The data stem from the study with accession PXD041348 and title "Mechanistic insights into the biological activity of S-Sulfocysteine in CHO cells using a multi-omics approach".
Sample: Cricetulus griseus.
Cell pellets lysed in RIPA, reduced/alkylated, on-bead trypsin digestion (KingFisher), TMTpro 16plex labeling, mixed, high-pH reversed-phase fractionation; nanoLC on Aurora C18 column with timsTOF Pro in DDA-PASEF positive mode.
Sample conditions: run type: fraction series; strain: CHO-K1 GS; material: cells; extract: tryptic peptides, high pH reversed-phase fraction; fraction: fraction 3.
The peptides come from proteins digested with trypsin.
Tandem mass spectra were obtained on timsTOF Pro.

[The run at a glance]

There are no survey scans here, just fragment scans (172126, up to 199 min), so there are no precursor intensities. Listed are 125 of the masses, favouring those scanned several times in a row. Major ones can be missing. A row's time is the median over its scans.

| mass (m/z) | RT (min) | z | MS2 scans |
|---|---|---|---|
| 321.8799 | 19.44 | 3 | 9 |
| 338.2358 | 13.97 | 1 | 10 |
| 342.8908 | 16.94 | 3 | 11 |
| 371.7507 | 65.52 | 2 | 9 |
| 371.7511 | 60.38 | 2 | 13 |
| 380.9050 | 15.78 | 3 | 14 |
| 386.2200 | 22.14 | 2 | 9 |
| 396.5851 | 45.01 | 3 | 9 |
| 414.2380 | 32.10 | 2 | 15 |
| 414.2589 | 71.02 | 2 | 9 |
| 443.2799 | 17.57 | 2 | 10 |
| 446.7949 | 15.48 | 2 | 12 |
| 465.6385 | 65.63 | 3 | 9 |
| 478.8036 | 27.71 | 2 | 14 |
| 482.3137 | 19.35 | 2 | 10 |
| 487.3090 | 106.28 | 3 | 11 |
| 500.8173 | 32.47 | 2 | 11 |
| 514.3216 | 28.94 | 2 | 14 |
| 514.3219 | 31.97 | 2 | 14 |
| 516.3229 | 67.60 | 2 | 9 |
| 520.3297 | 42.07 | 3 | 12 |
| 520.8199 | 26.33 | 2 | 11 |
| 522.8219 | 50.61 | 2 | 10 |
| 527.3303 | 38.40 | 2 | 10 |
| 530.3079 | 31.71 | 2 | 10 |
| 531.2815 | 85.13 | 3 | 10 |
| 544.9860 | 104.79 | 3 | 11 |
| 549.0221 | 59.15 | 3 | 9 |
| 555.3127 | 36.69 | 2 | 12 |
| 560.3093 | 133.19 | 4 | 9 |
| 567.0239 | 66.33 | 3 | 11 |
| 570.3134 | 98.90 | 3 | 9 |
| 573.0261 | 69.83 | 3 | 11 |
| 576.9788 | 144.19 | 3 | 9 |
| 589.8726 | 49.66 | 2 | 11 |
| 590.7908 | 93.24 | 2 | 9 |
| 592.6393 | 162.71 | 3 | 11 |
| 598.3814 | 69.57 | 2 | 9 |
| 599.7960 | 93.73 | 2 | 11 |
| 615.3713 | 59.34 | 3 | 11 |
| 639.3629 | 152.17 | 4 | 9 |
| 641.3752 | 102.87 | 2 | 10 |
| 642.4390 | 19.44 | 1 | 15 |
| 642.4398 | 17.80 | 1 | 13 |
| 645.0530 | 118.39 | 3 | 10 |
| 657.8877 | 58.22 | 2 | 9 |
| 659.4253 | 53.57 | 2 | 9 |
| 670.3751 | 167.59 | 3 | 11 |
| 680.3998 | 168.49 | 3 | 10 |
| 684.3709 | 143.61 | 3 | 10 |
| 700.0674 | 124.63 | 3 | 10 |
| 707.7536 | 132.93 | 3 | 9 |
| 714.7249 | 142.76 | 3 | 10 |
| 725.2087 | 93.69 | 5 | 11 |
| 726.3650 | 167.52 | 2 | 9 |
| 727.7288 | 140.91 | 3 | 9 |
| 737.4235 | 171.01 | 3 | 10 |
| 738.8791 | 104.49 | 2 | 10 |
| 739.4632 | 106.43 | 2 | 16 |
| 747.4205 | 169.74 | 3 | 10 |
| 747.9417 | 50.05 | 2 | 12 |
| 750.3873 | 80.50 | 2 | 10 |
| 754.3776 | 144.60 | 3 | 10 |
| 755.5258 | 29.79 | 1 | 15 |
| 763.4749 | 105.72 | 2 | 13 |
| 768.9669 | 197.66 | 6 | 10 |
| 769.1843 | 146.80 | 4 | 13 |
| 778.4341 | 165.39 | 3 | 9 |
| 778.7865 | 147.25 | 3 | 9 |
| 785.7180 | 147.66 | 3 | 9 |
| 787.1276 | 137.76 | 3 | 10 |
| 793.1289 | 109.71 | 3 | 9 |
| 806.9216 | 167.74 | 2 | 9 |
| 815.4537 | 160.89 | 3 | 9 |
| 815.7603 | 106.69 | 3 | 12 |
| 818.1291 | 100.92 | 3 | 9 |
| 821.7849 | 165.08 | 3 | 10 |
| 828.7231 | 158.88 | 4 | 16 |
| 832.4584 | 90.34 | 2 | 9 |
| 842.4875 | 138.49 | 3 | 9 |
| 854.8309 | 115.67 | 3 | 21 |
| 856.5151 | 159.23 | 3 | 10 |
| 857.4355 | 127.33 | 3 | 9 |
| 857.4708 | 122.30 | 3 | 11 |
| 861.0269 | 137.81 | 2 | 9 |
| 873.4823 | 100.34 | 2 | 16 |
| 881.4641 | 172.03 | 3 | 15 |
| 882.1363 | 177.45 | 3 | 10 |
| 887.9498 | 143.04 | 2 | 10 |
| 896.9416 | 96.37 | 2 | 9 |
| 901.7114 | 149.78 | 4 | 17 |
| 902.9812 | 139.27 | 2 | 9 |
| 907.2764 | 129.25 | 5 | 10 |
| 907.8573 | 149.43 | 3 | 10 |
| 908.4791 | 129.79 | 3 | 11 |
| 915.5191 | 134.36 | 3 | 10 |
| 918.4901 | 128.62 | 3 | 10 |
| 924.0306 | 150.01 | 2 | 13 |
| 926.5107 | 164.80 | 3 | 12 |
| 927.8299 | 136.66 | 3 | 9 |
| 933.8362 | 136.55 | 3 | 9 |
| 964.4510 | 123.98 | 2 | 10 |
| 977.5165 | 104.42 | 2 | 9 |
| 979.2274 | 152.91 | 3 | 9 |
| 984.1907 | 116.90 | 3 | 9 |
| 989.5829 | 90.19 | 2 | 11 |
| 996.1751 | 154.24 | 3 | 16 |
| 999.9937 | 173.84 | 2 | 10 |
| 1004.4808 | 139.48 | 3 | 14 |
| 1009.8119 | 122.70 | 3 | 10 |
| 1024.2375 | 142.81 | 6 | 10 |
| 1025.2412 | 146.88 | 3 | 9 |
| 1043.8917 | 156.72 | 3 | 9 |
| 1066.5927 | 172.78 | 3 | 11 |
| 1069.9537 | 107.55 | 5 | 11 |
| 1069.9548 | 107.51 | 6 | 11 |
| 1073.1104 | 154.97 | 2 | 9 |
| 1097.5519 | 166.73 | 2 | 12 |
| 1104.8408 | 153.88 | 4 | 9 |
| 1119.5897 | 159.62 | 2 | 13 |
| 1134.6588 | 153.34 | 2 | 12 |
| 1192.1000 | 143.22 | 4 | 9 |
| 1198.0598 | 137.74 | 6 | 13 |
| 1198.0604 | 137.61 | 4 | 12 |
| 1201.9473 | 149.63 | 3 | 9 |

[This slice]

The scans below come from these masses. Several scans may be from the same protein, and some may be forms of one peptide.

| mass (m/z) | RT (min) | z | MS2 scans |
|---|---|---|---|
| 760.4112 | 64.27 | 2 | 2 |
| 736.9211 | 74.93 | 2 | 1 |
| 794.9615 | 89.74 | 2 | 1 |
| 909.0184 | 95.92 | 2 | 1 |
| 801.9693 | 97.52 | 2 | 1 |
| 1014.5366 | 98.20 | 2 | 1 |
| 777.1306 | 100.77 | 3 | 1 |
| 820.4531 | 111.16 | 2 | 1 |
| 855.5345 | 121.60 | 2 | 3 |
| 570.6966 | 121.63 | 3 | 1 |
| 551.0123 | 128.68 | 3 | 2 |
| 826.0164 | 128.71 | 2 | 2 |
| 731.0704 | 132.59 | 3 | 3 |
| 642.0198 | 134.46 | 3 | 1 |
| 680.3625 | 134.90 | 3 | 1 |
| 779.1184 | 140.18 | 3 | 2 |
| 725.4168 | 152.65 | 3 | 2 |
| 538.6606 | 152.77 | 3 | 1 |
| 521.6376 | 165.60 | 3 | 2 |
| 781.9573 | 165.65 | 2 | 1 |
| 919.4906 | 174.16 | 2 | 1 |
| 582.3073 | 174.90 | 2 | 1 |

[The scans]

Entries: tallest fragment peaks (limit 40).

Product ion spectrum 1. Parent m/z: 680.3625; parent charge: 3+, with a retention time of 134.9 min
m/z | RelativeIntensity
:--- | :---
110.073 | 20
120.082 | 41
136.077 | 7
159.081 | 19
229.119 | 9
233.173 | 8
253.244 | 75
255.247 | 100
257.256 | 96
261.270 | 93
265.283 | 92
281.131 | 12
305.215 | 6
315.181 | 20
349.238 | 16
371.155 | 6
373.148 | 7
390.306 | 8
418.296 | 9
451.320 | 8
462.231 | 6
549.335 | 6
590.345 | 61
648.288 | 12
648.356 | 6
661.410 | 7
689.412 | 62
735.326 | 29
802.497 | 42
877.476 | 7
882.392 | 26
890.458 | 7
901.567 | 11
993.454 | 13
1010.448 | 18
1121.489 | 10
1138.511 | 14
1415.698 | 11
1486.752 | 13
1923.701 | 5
Peak identities: 462.231 y4; 648.288 y6; 735.326 y7; 882.392 y8; 1010.448 y9; 1138.511 y10; 418.296 b1; 590.345 b3; 689.412 b4; 802.497 b5; 901.567 b6; 1121.489 y10-NH3; 390.306 a1; 120.082 immonium F; 305.215 tag ion
Rank 1: (+304.21)-IGDVLVQQFSGETGER
How sure: 0.99
Source protein: Rho guanine nucleotide exchange factor 18 isoform X2 (Arhgef18, A0A8C2MY97)

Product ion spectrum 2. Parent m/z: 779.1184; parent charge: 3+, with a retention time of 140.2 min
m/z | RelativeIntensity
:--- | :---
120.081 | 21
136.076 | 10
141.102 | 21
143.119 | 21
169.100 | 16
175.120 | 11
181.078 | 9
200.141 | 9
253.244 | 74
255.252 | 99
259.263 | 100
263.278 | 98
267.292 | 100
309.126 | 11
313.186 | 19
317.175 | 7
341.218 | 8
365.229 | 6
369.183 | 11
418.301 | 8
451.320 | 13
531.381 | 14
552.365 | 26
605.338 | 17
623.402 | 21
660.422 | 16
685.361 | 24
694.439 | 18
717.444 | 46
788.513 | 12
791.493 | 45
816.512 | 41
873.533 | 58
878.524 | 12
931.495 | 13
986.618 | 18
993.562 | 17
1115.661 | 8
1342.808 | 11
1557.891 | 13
Peak identities: 451.320 y1; 552.365 y2; 623.402 y3; 694.439 y4; 791.493 y5; 878.524 y6; 418.301 b1; 531.381 b2; 660.422 b3; 717.444 b4; 816.512 b5; 873.533 b6; 986.618 b7; 1115.661 b8; 788.513 a5
Rank 1: (+304.21)-LLEGVGLENIDSPAATK(+304.21)
How sure: 0.99
Source protein: DnaJ homolog subfamily C member 13 isoform X2 (Dnajc13, A0A9J7K856)

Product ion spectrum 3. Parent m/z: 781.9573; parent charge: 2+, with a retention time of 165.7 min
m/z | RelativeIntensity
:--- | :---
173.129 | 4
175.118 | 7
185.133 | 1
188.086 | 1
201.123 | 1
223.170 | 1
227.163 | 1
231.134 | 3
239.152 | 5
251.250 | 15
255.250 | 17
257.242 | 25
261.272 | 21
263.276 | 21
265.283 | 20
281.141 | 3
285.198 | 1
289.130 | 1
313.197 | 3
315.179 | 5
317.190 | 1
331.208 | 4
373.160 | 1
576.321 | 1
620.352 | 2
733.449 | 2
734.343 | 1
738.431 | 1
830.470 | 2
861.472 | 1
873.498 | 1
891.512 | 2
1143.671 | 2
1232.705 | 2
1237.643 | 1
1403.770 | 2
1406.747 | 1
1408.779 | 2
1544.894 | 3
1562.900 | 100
Peak identities: 175.118 y1; 331.208 y3; 830.470 y8; 1143.671 y11; 620.352 b3; 733.449 b4; 891.512 b6; 1232.705 b9; 313.197 y3-H2O; 873.498 b6-H2O; 1562.900 prec
Rank 1: (+304.21)-DSLLASLLDGVR
How sure: 0.90
Source protein: DnaJ homolog subfamily C member 13 isoform X2 (Dnajc13, A0A9J7K856)

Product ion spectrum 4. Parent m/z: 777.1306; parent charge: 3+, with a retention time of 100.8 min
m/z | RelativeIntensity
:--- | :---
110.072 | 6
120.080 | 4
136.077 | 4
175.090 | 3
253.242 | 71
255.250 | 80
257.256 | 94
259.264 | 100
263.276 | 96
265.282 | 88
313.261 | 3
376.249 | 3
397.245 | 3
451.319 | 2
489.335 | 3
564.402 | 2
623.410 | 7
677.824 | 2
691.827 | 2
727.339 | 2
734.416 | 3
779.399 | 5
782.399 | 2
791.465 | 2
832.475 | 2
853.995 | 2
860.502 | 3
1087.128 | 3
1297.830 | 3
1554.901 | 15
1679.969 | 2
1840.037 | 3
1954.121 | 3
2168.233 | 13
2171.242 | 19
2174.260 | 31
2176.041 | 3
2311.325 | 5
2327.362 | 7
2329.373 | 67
Peak identities: 451.319 y1; 623.410 y3; 1297.830 y6; 1954.121 y12; 376.249 b1; 489.335 b2; 860.502 b5; 853.995 b10^2; 2329.373 prec
Rank 1: (+304.21)-AIIEEGDK(+304.21)EIATK(+304.21)
How sure: 0.90
Source protein: DnaJ homolog subfamily C member 13 isoform X2 (Dnajc13, A0A9J7K856)

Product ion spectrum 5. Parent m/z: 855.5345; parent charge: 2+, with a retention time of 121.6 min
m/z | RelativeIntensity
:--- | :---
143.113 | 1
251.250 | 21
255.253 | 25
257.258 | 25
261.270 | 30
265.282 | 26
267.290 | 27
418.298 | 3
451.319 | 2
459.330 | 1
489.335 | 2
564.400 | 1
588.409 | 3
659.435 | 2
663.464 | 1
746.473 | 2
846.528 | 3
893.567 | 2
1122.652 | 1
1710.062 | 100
Peak identities: 451.319 y1; 564.400 y2; 663.464 y3; 893.567 y5; 1122.652 y8; 418.298 b1; 489.335 b2; 588.409 b3; 659.435 b4; 746.473 b5; 846.528 prec-H2O^2; 1710.062 prec
Rank 1: (+304.21)-LAVASATEVLK(+304.21)
How sure: 0.90
Source protein: DnaJ homolog subfamily C member 13 isoform X2 (Dnajc13, A0A9J7K856)

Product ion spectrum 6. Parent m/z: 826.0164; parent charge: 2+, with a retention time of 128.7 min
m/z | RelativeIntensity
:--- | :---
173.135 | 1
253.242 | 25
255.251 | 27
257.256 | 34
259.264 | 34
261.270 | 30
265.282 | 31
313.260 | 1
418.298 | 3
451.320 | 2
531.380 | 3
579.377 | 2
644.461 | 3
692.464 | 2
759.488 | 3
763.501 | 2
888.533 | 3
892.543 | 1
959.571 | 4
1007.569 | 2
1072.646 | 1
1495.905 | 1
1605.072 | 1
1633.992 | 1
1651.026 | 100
Peak identities: 451.320 y1; 579.377 y2; 692.464 y3; 763.501 y4; 892.543 y5; 1007.569 y6; 418.298 b1; 531.380 b2; 644.461 b3; 759.488 b4; 888.533 b5; 959.571 b6; 1072.646 b7; 1651.026 prec
Rank 1: (+304.21)-LLIDEAIQK(+304.21)
How sure: 0.90
Source protein: Serine--tRNA ligase, cytoplasmic (SARS1, P26636)

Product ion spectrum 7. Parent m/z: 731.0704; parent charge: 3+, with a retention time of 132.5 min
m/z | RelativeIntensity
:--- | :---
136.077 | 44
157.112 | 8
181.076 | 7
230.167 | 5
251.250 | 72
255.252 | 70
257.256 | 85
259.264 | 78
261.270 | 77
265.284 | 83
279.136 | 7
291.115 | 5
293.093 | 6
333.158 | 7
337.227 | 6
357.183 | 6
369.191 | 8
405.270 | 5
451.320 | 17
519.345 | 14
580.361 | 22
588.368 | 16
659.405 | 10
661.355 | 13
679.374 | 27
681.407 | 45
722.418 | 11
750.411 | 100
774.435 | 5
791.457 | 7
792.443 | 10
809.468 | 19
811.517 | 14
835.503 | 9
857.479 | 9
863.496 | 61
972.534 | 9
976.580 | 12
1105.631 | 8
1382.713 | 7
Peak identities: 451.320 y1; 580.361 y2; 681.407 y3; 809.468 y4; 972.534 y5; 519.345 b2; 679.374 b3; 750.411 b4; 863.496 b5; 976.580 b6; 1105.631 b7; 1382.713 b9; 791.457 y4-H2O; 792.443 y4-NH3; 722.418 a4; 835.503 a5; 136.077 immonium Y
Rank 1: (+304.21)-TIC(+57.02)AILENYQTEK(+304.21)
How sure: 0.99
Source protein: Serine--tRNA ligase, cytoplasmic (SARS1, P26636)

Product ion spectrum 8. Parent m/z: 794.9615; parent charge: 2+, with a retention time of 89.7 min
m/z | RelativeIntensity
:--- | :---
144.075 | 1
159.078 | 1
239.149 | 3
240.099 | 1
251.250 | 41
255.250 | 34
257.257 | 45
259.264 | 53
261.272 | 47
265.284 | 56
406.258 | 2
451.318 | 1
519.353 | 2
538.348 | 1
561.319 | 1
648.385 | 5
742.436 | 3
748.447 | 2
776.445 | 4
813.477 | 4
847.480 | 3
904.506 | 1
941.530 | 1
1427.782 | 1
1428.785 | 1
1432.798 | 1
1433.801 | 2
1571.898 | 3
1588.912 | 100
Peak identities: 451.318 y1; 538.348 y2; 742.436 y4; 813.477 y5; 941.530 y6; 406.258 b1; 519.353 b2; 648.385 b3; 776.445 b4; 847.480 b5; 904.506 b6; 748.447 a4; 1588.912 prec
Rank 1: (+304.21)-TLEQAGFSK(+304.21)
How sure: 0.90
Source protein: Methyltransferase-like protein 7A (Tmt1a, G3IFM4)

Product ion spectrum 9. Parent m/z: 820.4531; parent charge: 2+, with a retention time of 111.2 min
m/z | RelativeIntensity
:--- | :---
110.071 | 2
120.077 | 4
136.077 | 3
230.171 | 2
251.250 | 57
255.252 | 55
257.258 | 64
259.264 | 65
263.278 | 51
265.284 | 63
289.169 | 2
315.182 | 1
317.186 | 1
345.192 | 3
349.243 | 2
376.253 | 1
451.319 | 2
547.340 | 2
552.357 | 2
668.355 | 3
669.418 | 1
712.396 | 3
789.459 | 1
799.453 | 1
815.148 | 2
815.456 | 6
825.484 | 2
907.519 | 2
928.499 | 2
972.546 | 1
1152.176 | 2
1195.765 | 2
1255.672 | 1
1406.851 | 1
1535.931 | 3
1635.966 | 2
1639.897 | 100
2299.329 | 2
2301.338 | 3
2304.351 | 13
Peak identities: 451.319 y1; 552.357 y2; 712.396 y3; 825.484 y4; 972.546 y5; 376.253 b1; 668.355 b3; 928.499 b5; 1639.897 prec; 136.077 immonium Y
Rank 1: (+304.21)-AYEFLC(+57.02)TK(+304.21)
How sure: 0.90
Source protein: DnaJ homolog subfamily C member 13 isoform X2 (Dnajc13, A0A9J7K856)

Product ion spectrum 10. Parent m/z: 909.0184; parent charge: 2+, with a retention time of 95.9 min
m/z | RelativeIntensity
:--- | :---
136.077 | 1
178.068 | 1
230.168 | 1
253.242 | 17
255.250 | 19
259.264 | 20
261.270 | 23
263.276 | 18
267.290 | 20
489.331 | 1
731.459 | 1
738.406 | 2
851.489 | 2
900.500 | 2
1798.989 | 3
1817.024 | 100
Peak identities: 489.331 b2; 731.459 b4; 900.500 prec-NH3^2; 1817.024 prec; 136.077 immonium Y
Rank 1: (+304.21)-AILENYQTEK(+304.21)
How sure: 0.60
Source protein: Serine--tRNA ligase, cytoplasmic (SARS1, P26636), if the peptide is right

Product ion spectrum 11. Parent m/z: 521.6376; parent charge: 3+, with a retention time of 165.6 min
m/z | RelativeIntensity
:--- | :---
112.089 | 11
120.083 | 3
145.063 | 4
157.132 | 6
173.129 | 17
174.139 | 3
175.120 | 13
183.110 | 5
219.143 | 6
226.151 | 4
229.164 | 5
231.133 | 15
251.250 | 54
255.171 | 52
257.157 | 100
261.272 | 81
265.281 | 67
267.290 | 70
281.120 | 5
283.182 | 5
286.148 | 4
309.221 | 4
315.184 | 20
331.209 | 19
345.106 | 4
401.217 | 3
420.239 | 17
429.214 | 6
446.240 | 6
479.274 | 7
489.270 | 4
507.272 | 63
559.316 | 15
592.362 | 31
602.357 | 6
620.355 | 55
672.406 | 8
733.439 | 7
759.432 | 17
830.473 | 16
The same neutral mass as scan 3, in a different charge state and at about the same time. Shared peaks include scan 3's b3, b4, y1, y3 and y8.
Peak identities: 175.120 y1; 331.209 y3; 446.240 y4; 559.316 y5; 672.406 y6; 759.432 y7; 830.473 y8; 420.239 b1; 507.272 b2; 620.355 b3; 733.439 b4; 257.157 y2-NH3; 429.214 y4-NH3; 489.270 b2-H2O; 602.357 b3-H2O; 479.274 a2; 592.362 a3
Rank 1: (+304.21)-DSLLASLLDGVR
How sure: 0.99
Source protein: DnaJ homolog subfamily C member 13 isoform X2 (Dnajc13, A0A9J7K856)

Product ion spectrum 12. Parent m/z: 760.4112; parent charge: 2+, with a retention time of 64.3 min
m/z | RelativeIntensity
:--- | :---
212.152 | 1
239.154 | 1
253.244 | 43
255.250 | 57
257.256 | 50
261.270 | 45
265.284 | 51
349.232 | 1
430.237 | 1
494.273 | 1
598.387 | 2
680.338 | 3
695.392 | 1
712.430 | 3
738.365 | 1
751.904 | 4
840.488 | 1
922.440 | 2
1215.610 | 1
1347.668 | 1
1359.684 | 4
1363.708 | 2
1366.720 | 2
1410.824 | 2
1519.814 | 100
Peak identities: 598.387 y2; 712.430 y3; 840.488 y5; 680.338 b4; 922.440 b7; 494.273 a2; 751.904 prec-NH3^2; 1519.814 prec
Rank 1: (+304.21)-GC(+57.02)GTGANFK(+304.21)
How sure: 0.65
Source protein: Methyltransferase-like protein 7A (Tmt1a, G3IFM4), if the peptide is right

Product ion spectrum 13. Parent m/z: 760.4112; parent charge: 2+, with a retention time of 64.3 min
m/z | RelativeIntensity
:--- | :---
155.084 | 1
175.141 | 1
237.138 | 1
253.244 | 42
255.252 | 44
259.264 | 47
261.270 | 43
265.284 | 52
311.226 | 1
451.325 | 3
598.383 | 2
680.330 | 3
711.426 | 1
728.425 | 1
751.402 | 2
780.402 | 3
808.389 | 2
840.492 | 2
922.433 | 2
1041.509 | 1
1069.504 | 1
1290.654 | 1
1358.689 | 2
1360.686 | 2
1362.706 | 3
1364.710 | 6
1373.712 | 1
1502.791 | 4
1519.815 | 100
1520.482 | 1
Peak identities: 451.325 y1; 598.383 y2; 840.492 y5; 680.330 b4; 808.389 b6; 922.433 b7; 1069.504 b8; 1041.509 a8; 751.402 prec-H2O^2; 1519.815 prec
Rank 1: (+304.21)-GC(+57.02)GTGANFK(+304.21)
How sure: 0.75
Source protein: Methyltransferase-like protein 7A (Tmt1a, G3IFM4), if the peptide is right

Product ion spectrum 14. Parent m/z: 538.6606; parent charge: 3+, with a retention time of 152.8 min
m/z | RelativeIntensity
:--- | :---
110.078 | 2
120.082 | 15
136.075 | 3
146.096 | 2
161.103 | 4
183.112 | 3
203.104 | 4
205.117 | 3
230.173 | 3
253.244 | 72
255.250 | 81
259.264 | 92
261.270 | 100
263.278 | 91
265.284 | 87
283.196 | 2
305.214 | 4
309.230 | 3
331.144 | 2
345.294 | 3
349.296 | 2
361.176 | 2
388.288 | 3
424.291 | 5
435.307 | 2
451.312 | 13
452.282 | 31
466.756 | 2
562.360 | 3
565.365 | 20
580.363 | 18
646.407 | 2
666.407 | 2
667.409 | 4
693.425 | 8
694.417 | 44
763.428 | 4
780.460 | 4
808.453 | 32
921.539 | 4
Peak identities: 451.312 y1; 580.363 y2; 452.282 b1; 565.365 b2; 694.417 b3; 808.453 b4; 921.539 b5; 562.360 y2-H2O; 424.291 a1; 666.407 a3; 780.460 a4; 120.082 immonium F; 305.214 tag ion
Rank 1: (+304.21)-FLENLLEK(+304.21)
How sure: 0.95
Source protein: DnaJ homolog subfamily C member 13 isoform X2 (Dnajc13, A0A9J7K856)

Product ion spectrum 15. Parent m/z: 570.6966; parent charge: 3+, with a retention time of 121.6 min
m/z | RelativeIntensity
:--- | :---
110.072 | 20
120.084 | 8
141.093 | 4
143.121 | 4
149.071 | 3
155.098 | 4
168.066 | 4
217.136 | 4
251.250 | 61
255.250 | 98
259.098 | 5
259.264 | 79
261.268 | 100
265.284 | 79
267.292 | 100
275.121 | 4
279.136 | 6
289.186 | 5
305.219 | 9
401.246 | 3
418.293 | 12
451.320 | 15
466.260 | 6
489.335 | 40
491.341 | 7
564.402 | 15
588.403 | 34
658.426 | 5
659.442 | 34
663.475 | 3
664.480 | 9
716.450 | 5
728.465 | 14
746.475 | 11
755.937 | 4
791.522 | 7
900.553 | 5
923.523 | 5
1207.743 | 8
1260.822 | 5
The same neutral mass as scan 5, at another charge and at about the same time. Shared peaks include scan 5's b1, b2, b3, b4, b5, y1, y2 and y3.
Peak identities: 451.320 y1; 564.402 y2; 663.475 y3; 418.293 b1; 489.335 b2; 588.403 b3; 659.442 b4; 746.475 b5; 728.465 b5-H2O; 900.553 b7-H2O
Rank 1: (+304.21)-LAVASATEVLK(+304.21)
How sure: 0.99
Source protein: DnaJ homolog subfamily C member 13 isoform X2 (Dnajc13, A0A9J7K856)

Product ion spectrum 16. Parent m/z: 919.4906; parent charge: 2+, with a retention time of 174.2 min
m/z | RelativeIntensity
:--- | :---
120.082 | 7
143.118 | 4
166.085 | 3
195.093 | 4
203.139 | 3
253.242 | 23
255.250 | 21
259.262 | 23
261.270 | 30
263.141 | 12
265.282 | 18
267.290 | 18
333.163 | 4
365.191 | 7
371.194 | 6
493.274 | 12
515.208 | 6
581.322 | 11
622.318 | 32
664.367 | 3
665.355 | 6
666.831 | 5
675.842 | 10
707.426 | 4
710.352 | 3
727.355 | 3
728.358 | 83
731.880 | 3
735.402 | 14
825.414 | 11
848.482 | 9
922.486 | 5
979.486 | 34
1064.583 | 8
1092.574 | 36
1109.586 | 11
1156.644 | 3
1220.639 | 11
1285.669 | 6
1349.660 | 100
Peak identities: 166.085 y1; 263.141 y2; 581.322 b2; 728.358 b3; 825.414 b4; 979.486 b6; 1092.574 b7; 1220.639 b8; 1349.660 b9; 710.352 b3-H2O; 1285.669 b9-CH4SO; 371.194 internal LQE; 493.274 internal PPGLQ; 622.318 internal PPGLQE; 120.082 immonium F
Rank 1: (+304.21)-EFM(+15.99)PPGLQELIPF
How sure: 0.99
Source protein: Serine--tRNA ligase, cytoplasmic (SARS1, P26636)

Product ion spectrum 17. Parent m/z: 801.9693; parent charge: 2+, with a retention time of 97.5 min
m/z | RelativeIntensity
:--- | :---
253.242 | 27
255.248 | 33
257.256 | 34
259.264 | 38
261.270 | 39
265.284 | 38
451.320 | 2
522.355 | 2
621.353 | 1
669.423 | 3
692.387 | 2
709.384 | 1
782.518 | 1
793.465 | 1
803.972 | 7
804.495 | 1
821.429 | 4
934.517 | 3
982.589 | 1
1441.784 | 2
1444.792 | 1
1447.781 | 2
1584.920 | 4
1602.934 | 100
Peak identities: 451.320 y1; 522.355 y2; 669.423 y3; 782.518 y4; 982.589 y6; 621.353 b3; 692.387 b4; 821.429 b5; 934.517 b6; 793.465 prec-NH3^2; 1602.934 prec
Rank 1: (+304.21)-SQTAELFAK(+304.21)
How sure: 0.90
Source protein: DnaJ homolog subfamily C member 13 isoform X2 (Dnajc13, A0A9J7K856)

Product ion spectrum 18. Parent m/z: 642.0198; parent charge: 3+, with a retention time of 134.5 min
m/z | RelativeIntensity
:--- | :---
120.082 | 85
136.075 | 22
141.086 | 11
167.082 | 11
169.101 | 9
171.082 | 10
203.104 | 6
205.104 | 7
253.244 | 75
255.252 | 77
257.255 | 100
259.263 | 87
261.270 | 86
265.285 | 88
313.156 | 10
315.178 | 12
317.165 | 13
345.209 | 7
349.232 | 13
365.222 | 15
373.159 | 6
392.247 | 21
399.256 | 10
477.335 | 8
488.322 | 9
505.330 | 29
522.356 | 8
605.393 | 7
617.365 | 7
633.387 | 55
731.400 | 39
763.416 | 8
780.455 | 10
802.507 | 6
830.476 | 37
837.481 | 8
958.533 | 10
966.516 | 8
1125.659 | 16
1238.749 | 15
Peak identities: 488.322 y4; 617.365 y5; 731.400 y6; 830.476 y7; 958.533 y8; 392.247 b1; 505.330 b2; 633.387 b3; 780.455 b4; 837.481 b5; 966.516 b6; 763.416 b4-NH3; 477.335 a2; 605.393 a3; 120.082 immonium F
Rank 1: (+304.21)-SLQFGEQVNEILSR
How sure: 0.99
Source protein: DnaJ homolog subfamily C member 13 isoform X2 (Dnajc13, A0A9J7K856)

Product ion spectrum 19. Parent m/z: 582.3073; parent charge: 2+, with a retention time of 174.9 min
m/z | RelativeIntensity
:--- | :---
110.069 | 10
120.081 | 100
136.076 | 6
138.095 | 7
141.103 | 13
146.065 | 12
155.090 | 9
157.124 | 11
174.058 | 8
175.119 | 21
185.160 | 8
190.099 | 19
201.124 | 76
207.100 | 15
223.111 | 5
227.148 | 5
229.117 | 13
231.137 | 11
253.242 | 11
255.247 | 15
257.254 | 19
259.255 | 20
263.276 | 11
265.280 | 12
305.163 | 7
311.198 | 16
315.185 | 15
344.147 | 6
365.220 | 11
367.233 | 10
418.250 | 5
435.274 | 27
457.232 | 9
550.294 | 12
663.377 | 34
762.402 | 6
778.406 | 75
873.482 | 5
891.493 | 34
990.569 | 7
Peak identities: 175.119 y1; 435.274 y3; 550.294 y4; 663.377 y5; 778.406 y6; 891.493 y7; 990.569 y8; 174.058 b1; 305.163 y2-NH3; 418.250 y3-NH3; 873.482 y7-H2O; 146.065 a1; 201.124 internal LD-CO; 229.117 internal LD; 344.147 internal DLD; 457.232 internal LDLD; 120.081 immonium F
Rank 1: (+42.01)-MVLDLDLFR
How sure: 0.99
Source protein: Serine--tRNA ligase, cytoplasmic (SARS1, P26636)

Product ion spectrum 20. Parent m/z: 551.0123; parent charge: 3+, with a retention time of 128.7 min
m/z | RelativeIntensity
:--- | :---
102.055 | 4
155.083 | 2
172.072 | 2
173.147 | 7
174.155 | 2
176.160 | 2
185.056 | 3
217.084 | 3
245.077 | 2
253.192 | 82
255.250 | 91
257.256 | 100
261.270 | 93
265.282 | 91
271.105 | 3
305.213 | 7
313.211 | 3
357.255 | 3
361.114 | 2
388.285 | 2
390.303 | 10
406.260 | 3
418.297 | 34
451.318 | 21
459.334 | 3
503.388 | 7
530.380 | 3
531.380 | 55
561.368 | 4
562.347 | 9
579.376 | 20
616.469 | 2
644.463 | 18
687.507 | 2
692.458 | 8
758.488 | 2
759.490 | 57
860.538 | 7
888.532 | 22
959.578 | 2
Same neutral mass as scan 6, in a different charge state and at about the same time. Recurring here: that scan's b1, b2, b3, b4, b5, y1, y2 and y3.
Peak identities: 451.318 y1; 579.376 y2; 692.458 y3; 418.297 b1; 531.380 b2; 644.463 b3; 759.490 b4; 888.532 b5; 561.368 y2-H2O; 562.347 y2-NH3; 390.303 a1; 503.388 a2; 616.469 a3; 860.538 a5; 102.055 immonium E; 305.213 tag ion
Rank 1: (+304.21)-LLIDEAIQK(+304.21)
How sure: 0.99
Source protein: Serine--tRNA ligase, cytoplasmic (SARS1, P26636)

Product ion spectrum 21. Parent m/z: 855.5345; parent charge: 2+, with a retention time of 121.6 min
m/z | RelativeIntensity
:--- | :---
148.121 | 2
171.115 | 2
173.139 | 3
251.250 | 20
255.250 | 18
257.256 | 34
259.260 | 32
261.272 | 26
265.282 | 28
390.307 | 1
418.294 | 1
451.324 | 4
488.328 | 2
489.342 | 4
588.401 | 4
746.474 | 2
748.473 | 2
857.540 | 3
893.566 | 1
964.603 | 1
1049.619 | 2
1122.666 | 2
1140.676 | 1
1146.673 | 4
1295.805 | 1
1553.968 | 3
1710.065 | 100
Same precursor as scan 5 and at about the same time. Shared peaks include that scan's b1, b2, b3, b5, y1, y5 and y8.
Peak identities: 451.324 y1; 893.566 y5; 964.603 y6; 1122.666 y8; 418.294 b1; 489.342 b2; 588.401 b3; 746.474 b5; 1146.673 b9; 390.307 a1; 1710.065 prec
Rank 1: (+304.21)-LAVASATEVLK(+304.21)
How sure: 0.90
Source protein: DnaJ homolog subfamily C member 13 isoform X2 (Dnajc13, A0A9J7K856)

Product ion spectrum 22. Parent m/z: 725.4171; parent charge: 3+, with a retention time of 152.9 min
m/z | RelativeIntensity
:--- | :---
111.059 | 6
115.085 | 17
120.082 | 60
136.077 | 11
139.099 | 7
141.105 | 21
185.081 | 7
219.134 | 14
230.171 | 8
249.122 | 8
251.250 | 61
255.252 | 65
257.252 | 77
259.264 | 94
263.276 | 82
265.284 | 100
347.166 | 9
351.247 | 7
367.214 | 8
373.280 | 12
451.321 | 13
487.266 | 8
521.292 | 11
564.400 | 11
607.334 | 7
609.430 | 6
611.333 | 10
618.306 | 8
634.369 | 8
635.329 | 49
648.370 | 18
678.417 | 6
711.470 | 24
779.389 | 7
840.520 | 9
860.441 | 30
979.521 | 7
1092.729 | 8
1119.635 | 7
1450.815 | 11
Peak identities: 451.321 y1; 564.400 y2; 711.470 y3; 840.520 y4; 521.292 b2; 635.329 b3; 860.441 b5; 618.306 b3-NH3; 607.334 a3; 120.082 immonium F
Rank 1: (+304.21)-SENPQLFTIEFIK(+304.21)
How sure: 0.99
Source protein: DnaJ homolog subfamily C member 13 isoform X2 (Dnajc13, A0A9J7K856)

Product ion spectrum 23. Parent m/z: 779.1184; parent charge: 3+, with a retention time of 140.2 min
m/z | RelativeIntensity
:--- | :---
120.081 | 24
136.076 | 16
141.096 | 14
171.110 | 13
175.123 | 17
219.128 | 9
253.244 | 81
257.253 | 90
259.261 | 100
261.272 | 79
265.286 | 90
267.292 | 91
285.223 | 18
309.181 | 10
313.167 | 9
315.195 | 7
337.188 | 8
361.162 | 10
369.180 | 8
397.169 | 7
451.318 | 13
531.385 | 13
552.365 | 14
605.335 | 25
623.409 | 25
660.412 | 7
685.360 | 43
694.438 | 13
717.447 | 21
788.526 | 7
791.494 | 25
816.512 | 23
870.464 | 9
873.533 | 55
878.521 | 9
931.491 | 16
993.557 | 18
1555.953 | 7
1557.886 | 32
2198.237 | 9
The same precursor as scan 2 and at about the same time. Shared peaks include that scan's b5, b6, y1, y2, y3, y4, y5 and y6.
Peak identities: 451.318 y1; 552.365 y2; 623.409 y3; 694.438 y4; 791.494 y5; 878.521 y6; 993.557 y7; 531.385 b2; 660.412 b3; 717.447 b4; 816.512 b5; 873.533 b6
Rank 1: (+304.21)-LLEGVGLENIDSPAATK(+304.21)
How sure: 0.99
Source protein: DnaJ homolog subfamily C member 13 isoform X2 (Dnajc13, A0A9J7K856)

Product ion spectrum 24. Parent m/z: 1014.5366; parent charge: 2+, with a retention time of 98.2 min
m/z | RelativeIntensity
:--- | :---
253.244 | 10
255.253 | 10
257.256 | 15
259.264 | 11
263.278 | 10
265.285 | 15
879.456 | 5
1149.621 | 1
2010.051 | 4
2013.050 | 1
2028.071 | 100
Peak identities: 1149.621 y7; 879.456 b5; 2028.071 prec
Rank 1: (+304.21)-VTC(+57.02)VDPNPNFEK(+304.21)
How sure: 0.60
Source protein: Methyltransferase-like protein 7A (Tmt1a, G3IFM4), if the peptide is right

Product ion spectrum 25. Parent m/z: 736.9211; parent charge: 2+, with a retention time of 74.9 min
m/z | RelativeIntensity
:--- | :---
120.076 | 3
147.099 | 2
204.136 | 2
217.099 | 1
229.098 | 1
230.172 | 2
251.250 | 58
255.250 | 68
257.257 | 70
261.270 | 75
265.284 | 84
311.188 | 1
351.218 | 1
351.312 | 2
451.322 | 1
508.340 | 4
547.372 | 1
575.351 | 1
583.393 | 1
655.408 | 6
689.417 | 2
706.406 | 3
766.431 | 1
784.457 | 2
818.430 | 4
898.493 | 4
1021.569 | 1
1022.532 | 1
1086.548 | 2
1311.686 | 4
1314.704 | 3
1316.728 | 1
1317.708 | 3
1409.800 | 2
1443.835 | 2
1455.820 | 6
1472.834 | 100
Peak identities: 451.322 y1; 508.340 y2; 655.408 y3; 784.457 y4; 898.493 y5; 575.351 b4; 818.430 b6; 1022.532 b8; 766.431 y4-H2O; 1472.834 prec
Rank 1: (+304.21)-GGGVNEFGK(+304.21)
How sure: 0.90
Source protein: Disintegrin and metalloproteinase domain-containing protein 22 isoform X13 (Adam22, A0A9J7EZL2)

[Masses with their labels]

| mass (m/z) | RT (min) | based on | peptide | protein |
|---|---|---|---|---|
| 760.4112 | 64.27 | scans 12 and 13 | (+304.21)-GC(+57.02)GTGANFK(+304.21) (uncertain) | Tmt1a, if the peptide is right |
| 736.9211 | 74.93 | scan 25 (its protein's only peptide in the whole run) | (+304.21)-GGGVNEFGK(+304.21) | Adam22 (rests on one peptide) |
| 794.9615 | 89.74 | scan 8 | (+304.21)-TLEQAGFSK(+304.21) | Tmt1a |
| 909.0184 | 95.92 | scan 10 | (+304.21)-AILENYQTEK(+304.21) (uncertain) | SARS1, if the peptide is right |
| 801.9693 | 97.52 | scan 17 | (+304.21)-SQTAELFAK(+304.21) | Dnajc13 |
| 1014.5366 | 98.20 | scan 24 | (+304.21)-VTC(+57.02)VDPNPNFEK(+304.21) (uncertain) | Tmt1a, if the peptide is right |
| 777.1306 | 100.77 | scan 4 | (+304.21)-AIIEEGDK(+304.21)EIATK(+304.21) | Dnajc13 |
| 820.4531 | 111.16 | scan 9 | (+304.21)-AYEFLC(+57.02)TK(+304.21) | Dnajc13 |
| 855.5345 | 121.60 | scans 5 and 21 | (+304.21)-LAVASATEVLK(+304.21) | Dnajc13 |
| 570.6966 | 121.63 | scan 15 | (+304.21)-LAVASATEVLK(+304.21) | Dnajc13 |
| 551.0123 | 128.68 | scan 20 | (+304.21)-LLIDEAIQK(+304.21) | SARS1 |
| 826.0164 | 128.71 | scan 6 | (+304.21)-LLIDEAIQK(+304.21) | SARS1 |
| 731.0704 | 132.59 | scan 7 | (+304.21)-TIC(+57.02)AILENYQTEK(+304.21) | SARS1 |
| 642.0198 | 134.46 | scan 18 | (+304.21)-SLQFGEQVNEILSR | Dnajc13 |
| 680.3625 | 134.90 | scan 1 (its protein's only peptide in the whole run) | (+304.21)-IGDVLVQQFSGETGER | Arhgef18 (rests on one peptide) |
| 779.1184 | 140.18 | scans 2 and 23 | (+304.21)-LLEGVGLENIDSPAATK(+304.21) | Dnajc13 |
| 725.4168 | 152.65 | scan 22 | (+304.21)-SENPQLFTIEFIK(+304.21) | Dnajc13 |
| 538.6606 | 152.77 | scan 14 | (+304.21)-FLENLLEK(+304.21) | Dnajc13 |
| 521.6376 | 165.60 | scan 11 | (+304.21)-DSLLASLLDGVR | Dnajc13 |
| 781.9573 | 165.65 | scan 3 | (+304.21)-DSLLASLLDGVR | Dnajc13 |
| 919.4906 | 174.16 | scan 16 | (+304.21)-EFM(+15.99)PPGLQELIPF | SARS1 |
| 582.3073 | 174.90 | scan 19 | (+42.01)-MVLDLDLFR | SARS1 |

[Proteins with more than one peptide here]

- Scans 2, 3, 4, 5, 9, 11, 14, 15, 17, 18, 21, 22 and 23: 9 peptides of DnaJ homolog subfamily C member 13 isoform X2 (Dnajc13, A0A9J7K856). These scans cover residues 306-318, 330-341, 525-532, 605-617, 1367-1374, 1639-1649, 1891-1899, 2158-2174 and 2187-2200 of its 2261 residues.
- Scans 6, 7, 16, 19 and 20: 4 peptides of Serine--tRNA ligase, cytoplasmic (SARS1, P26636). These scans cover residues 1-9, 108-116, 436-448 and 458-470 of its 512 residues. Scan 10 may belong here too.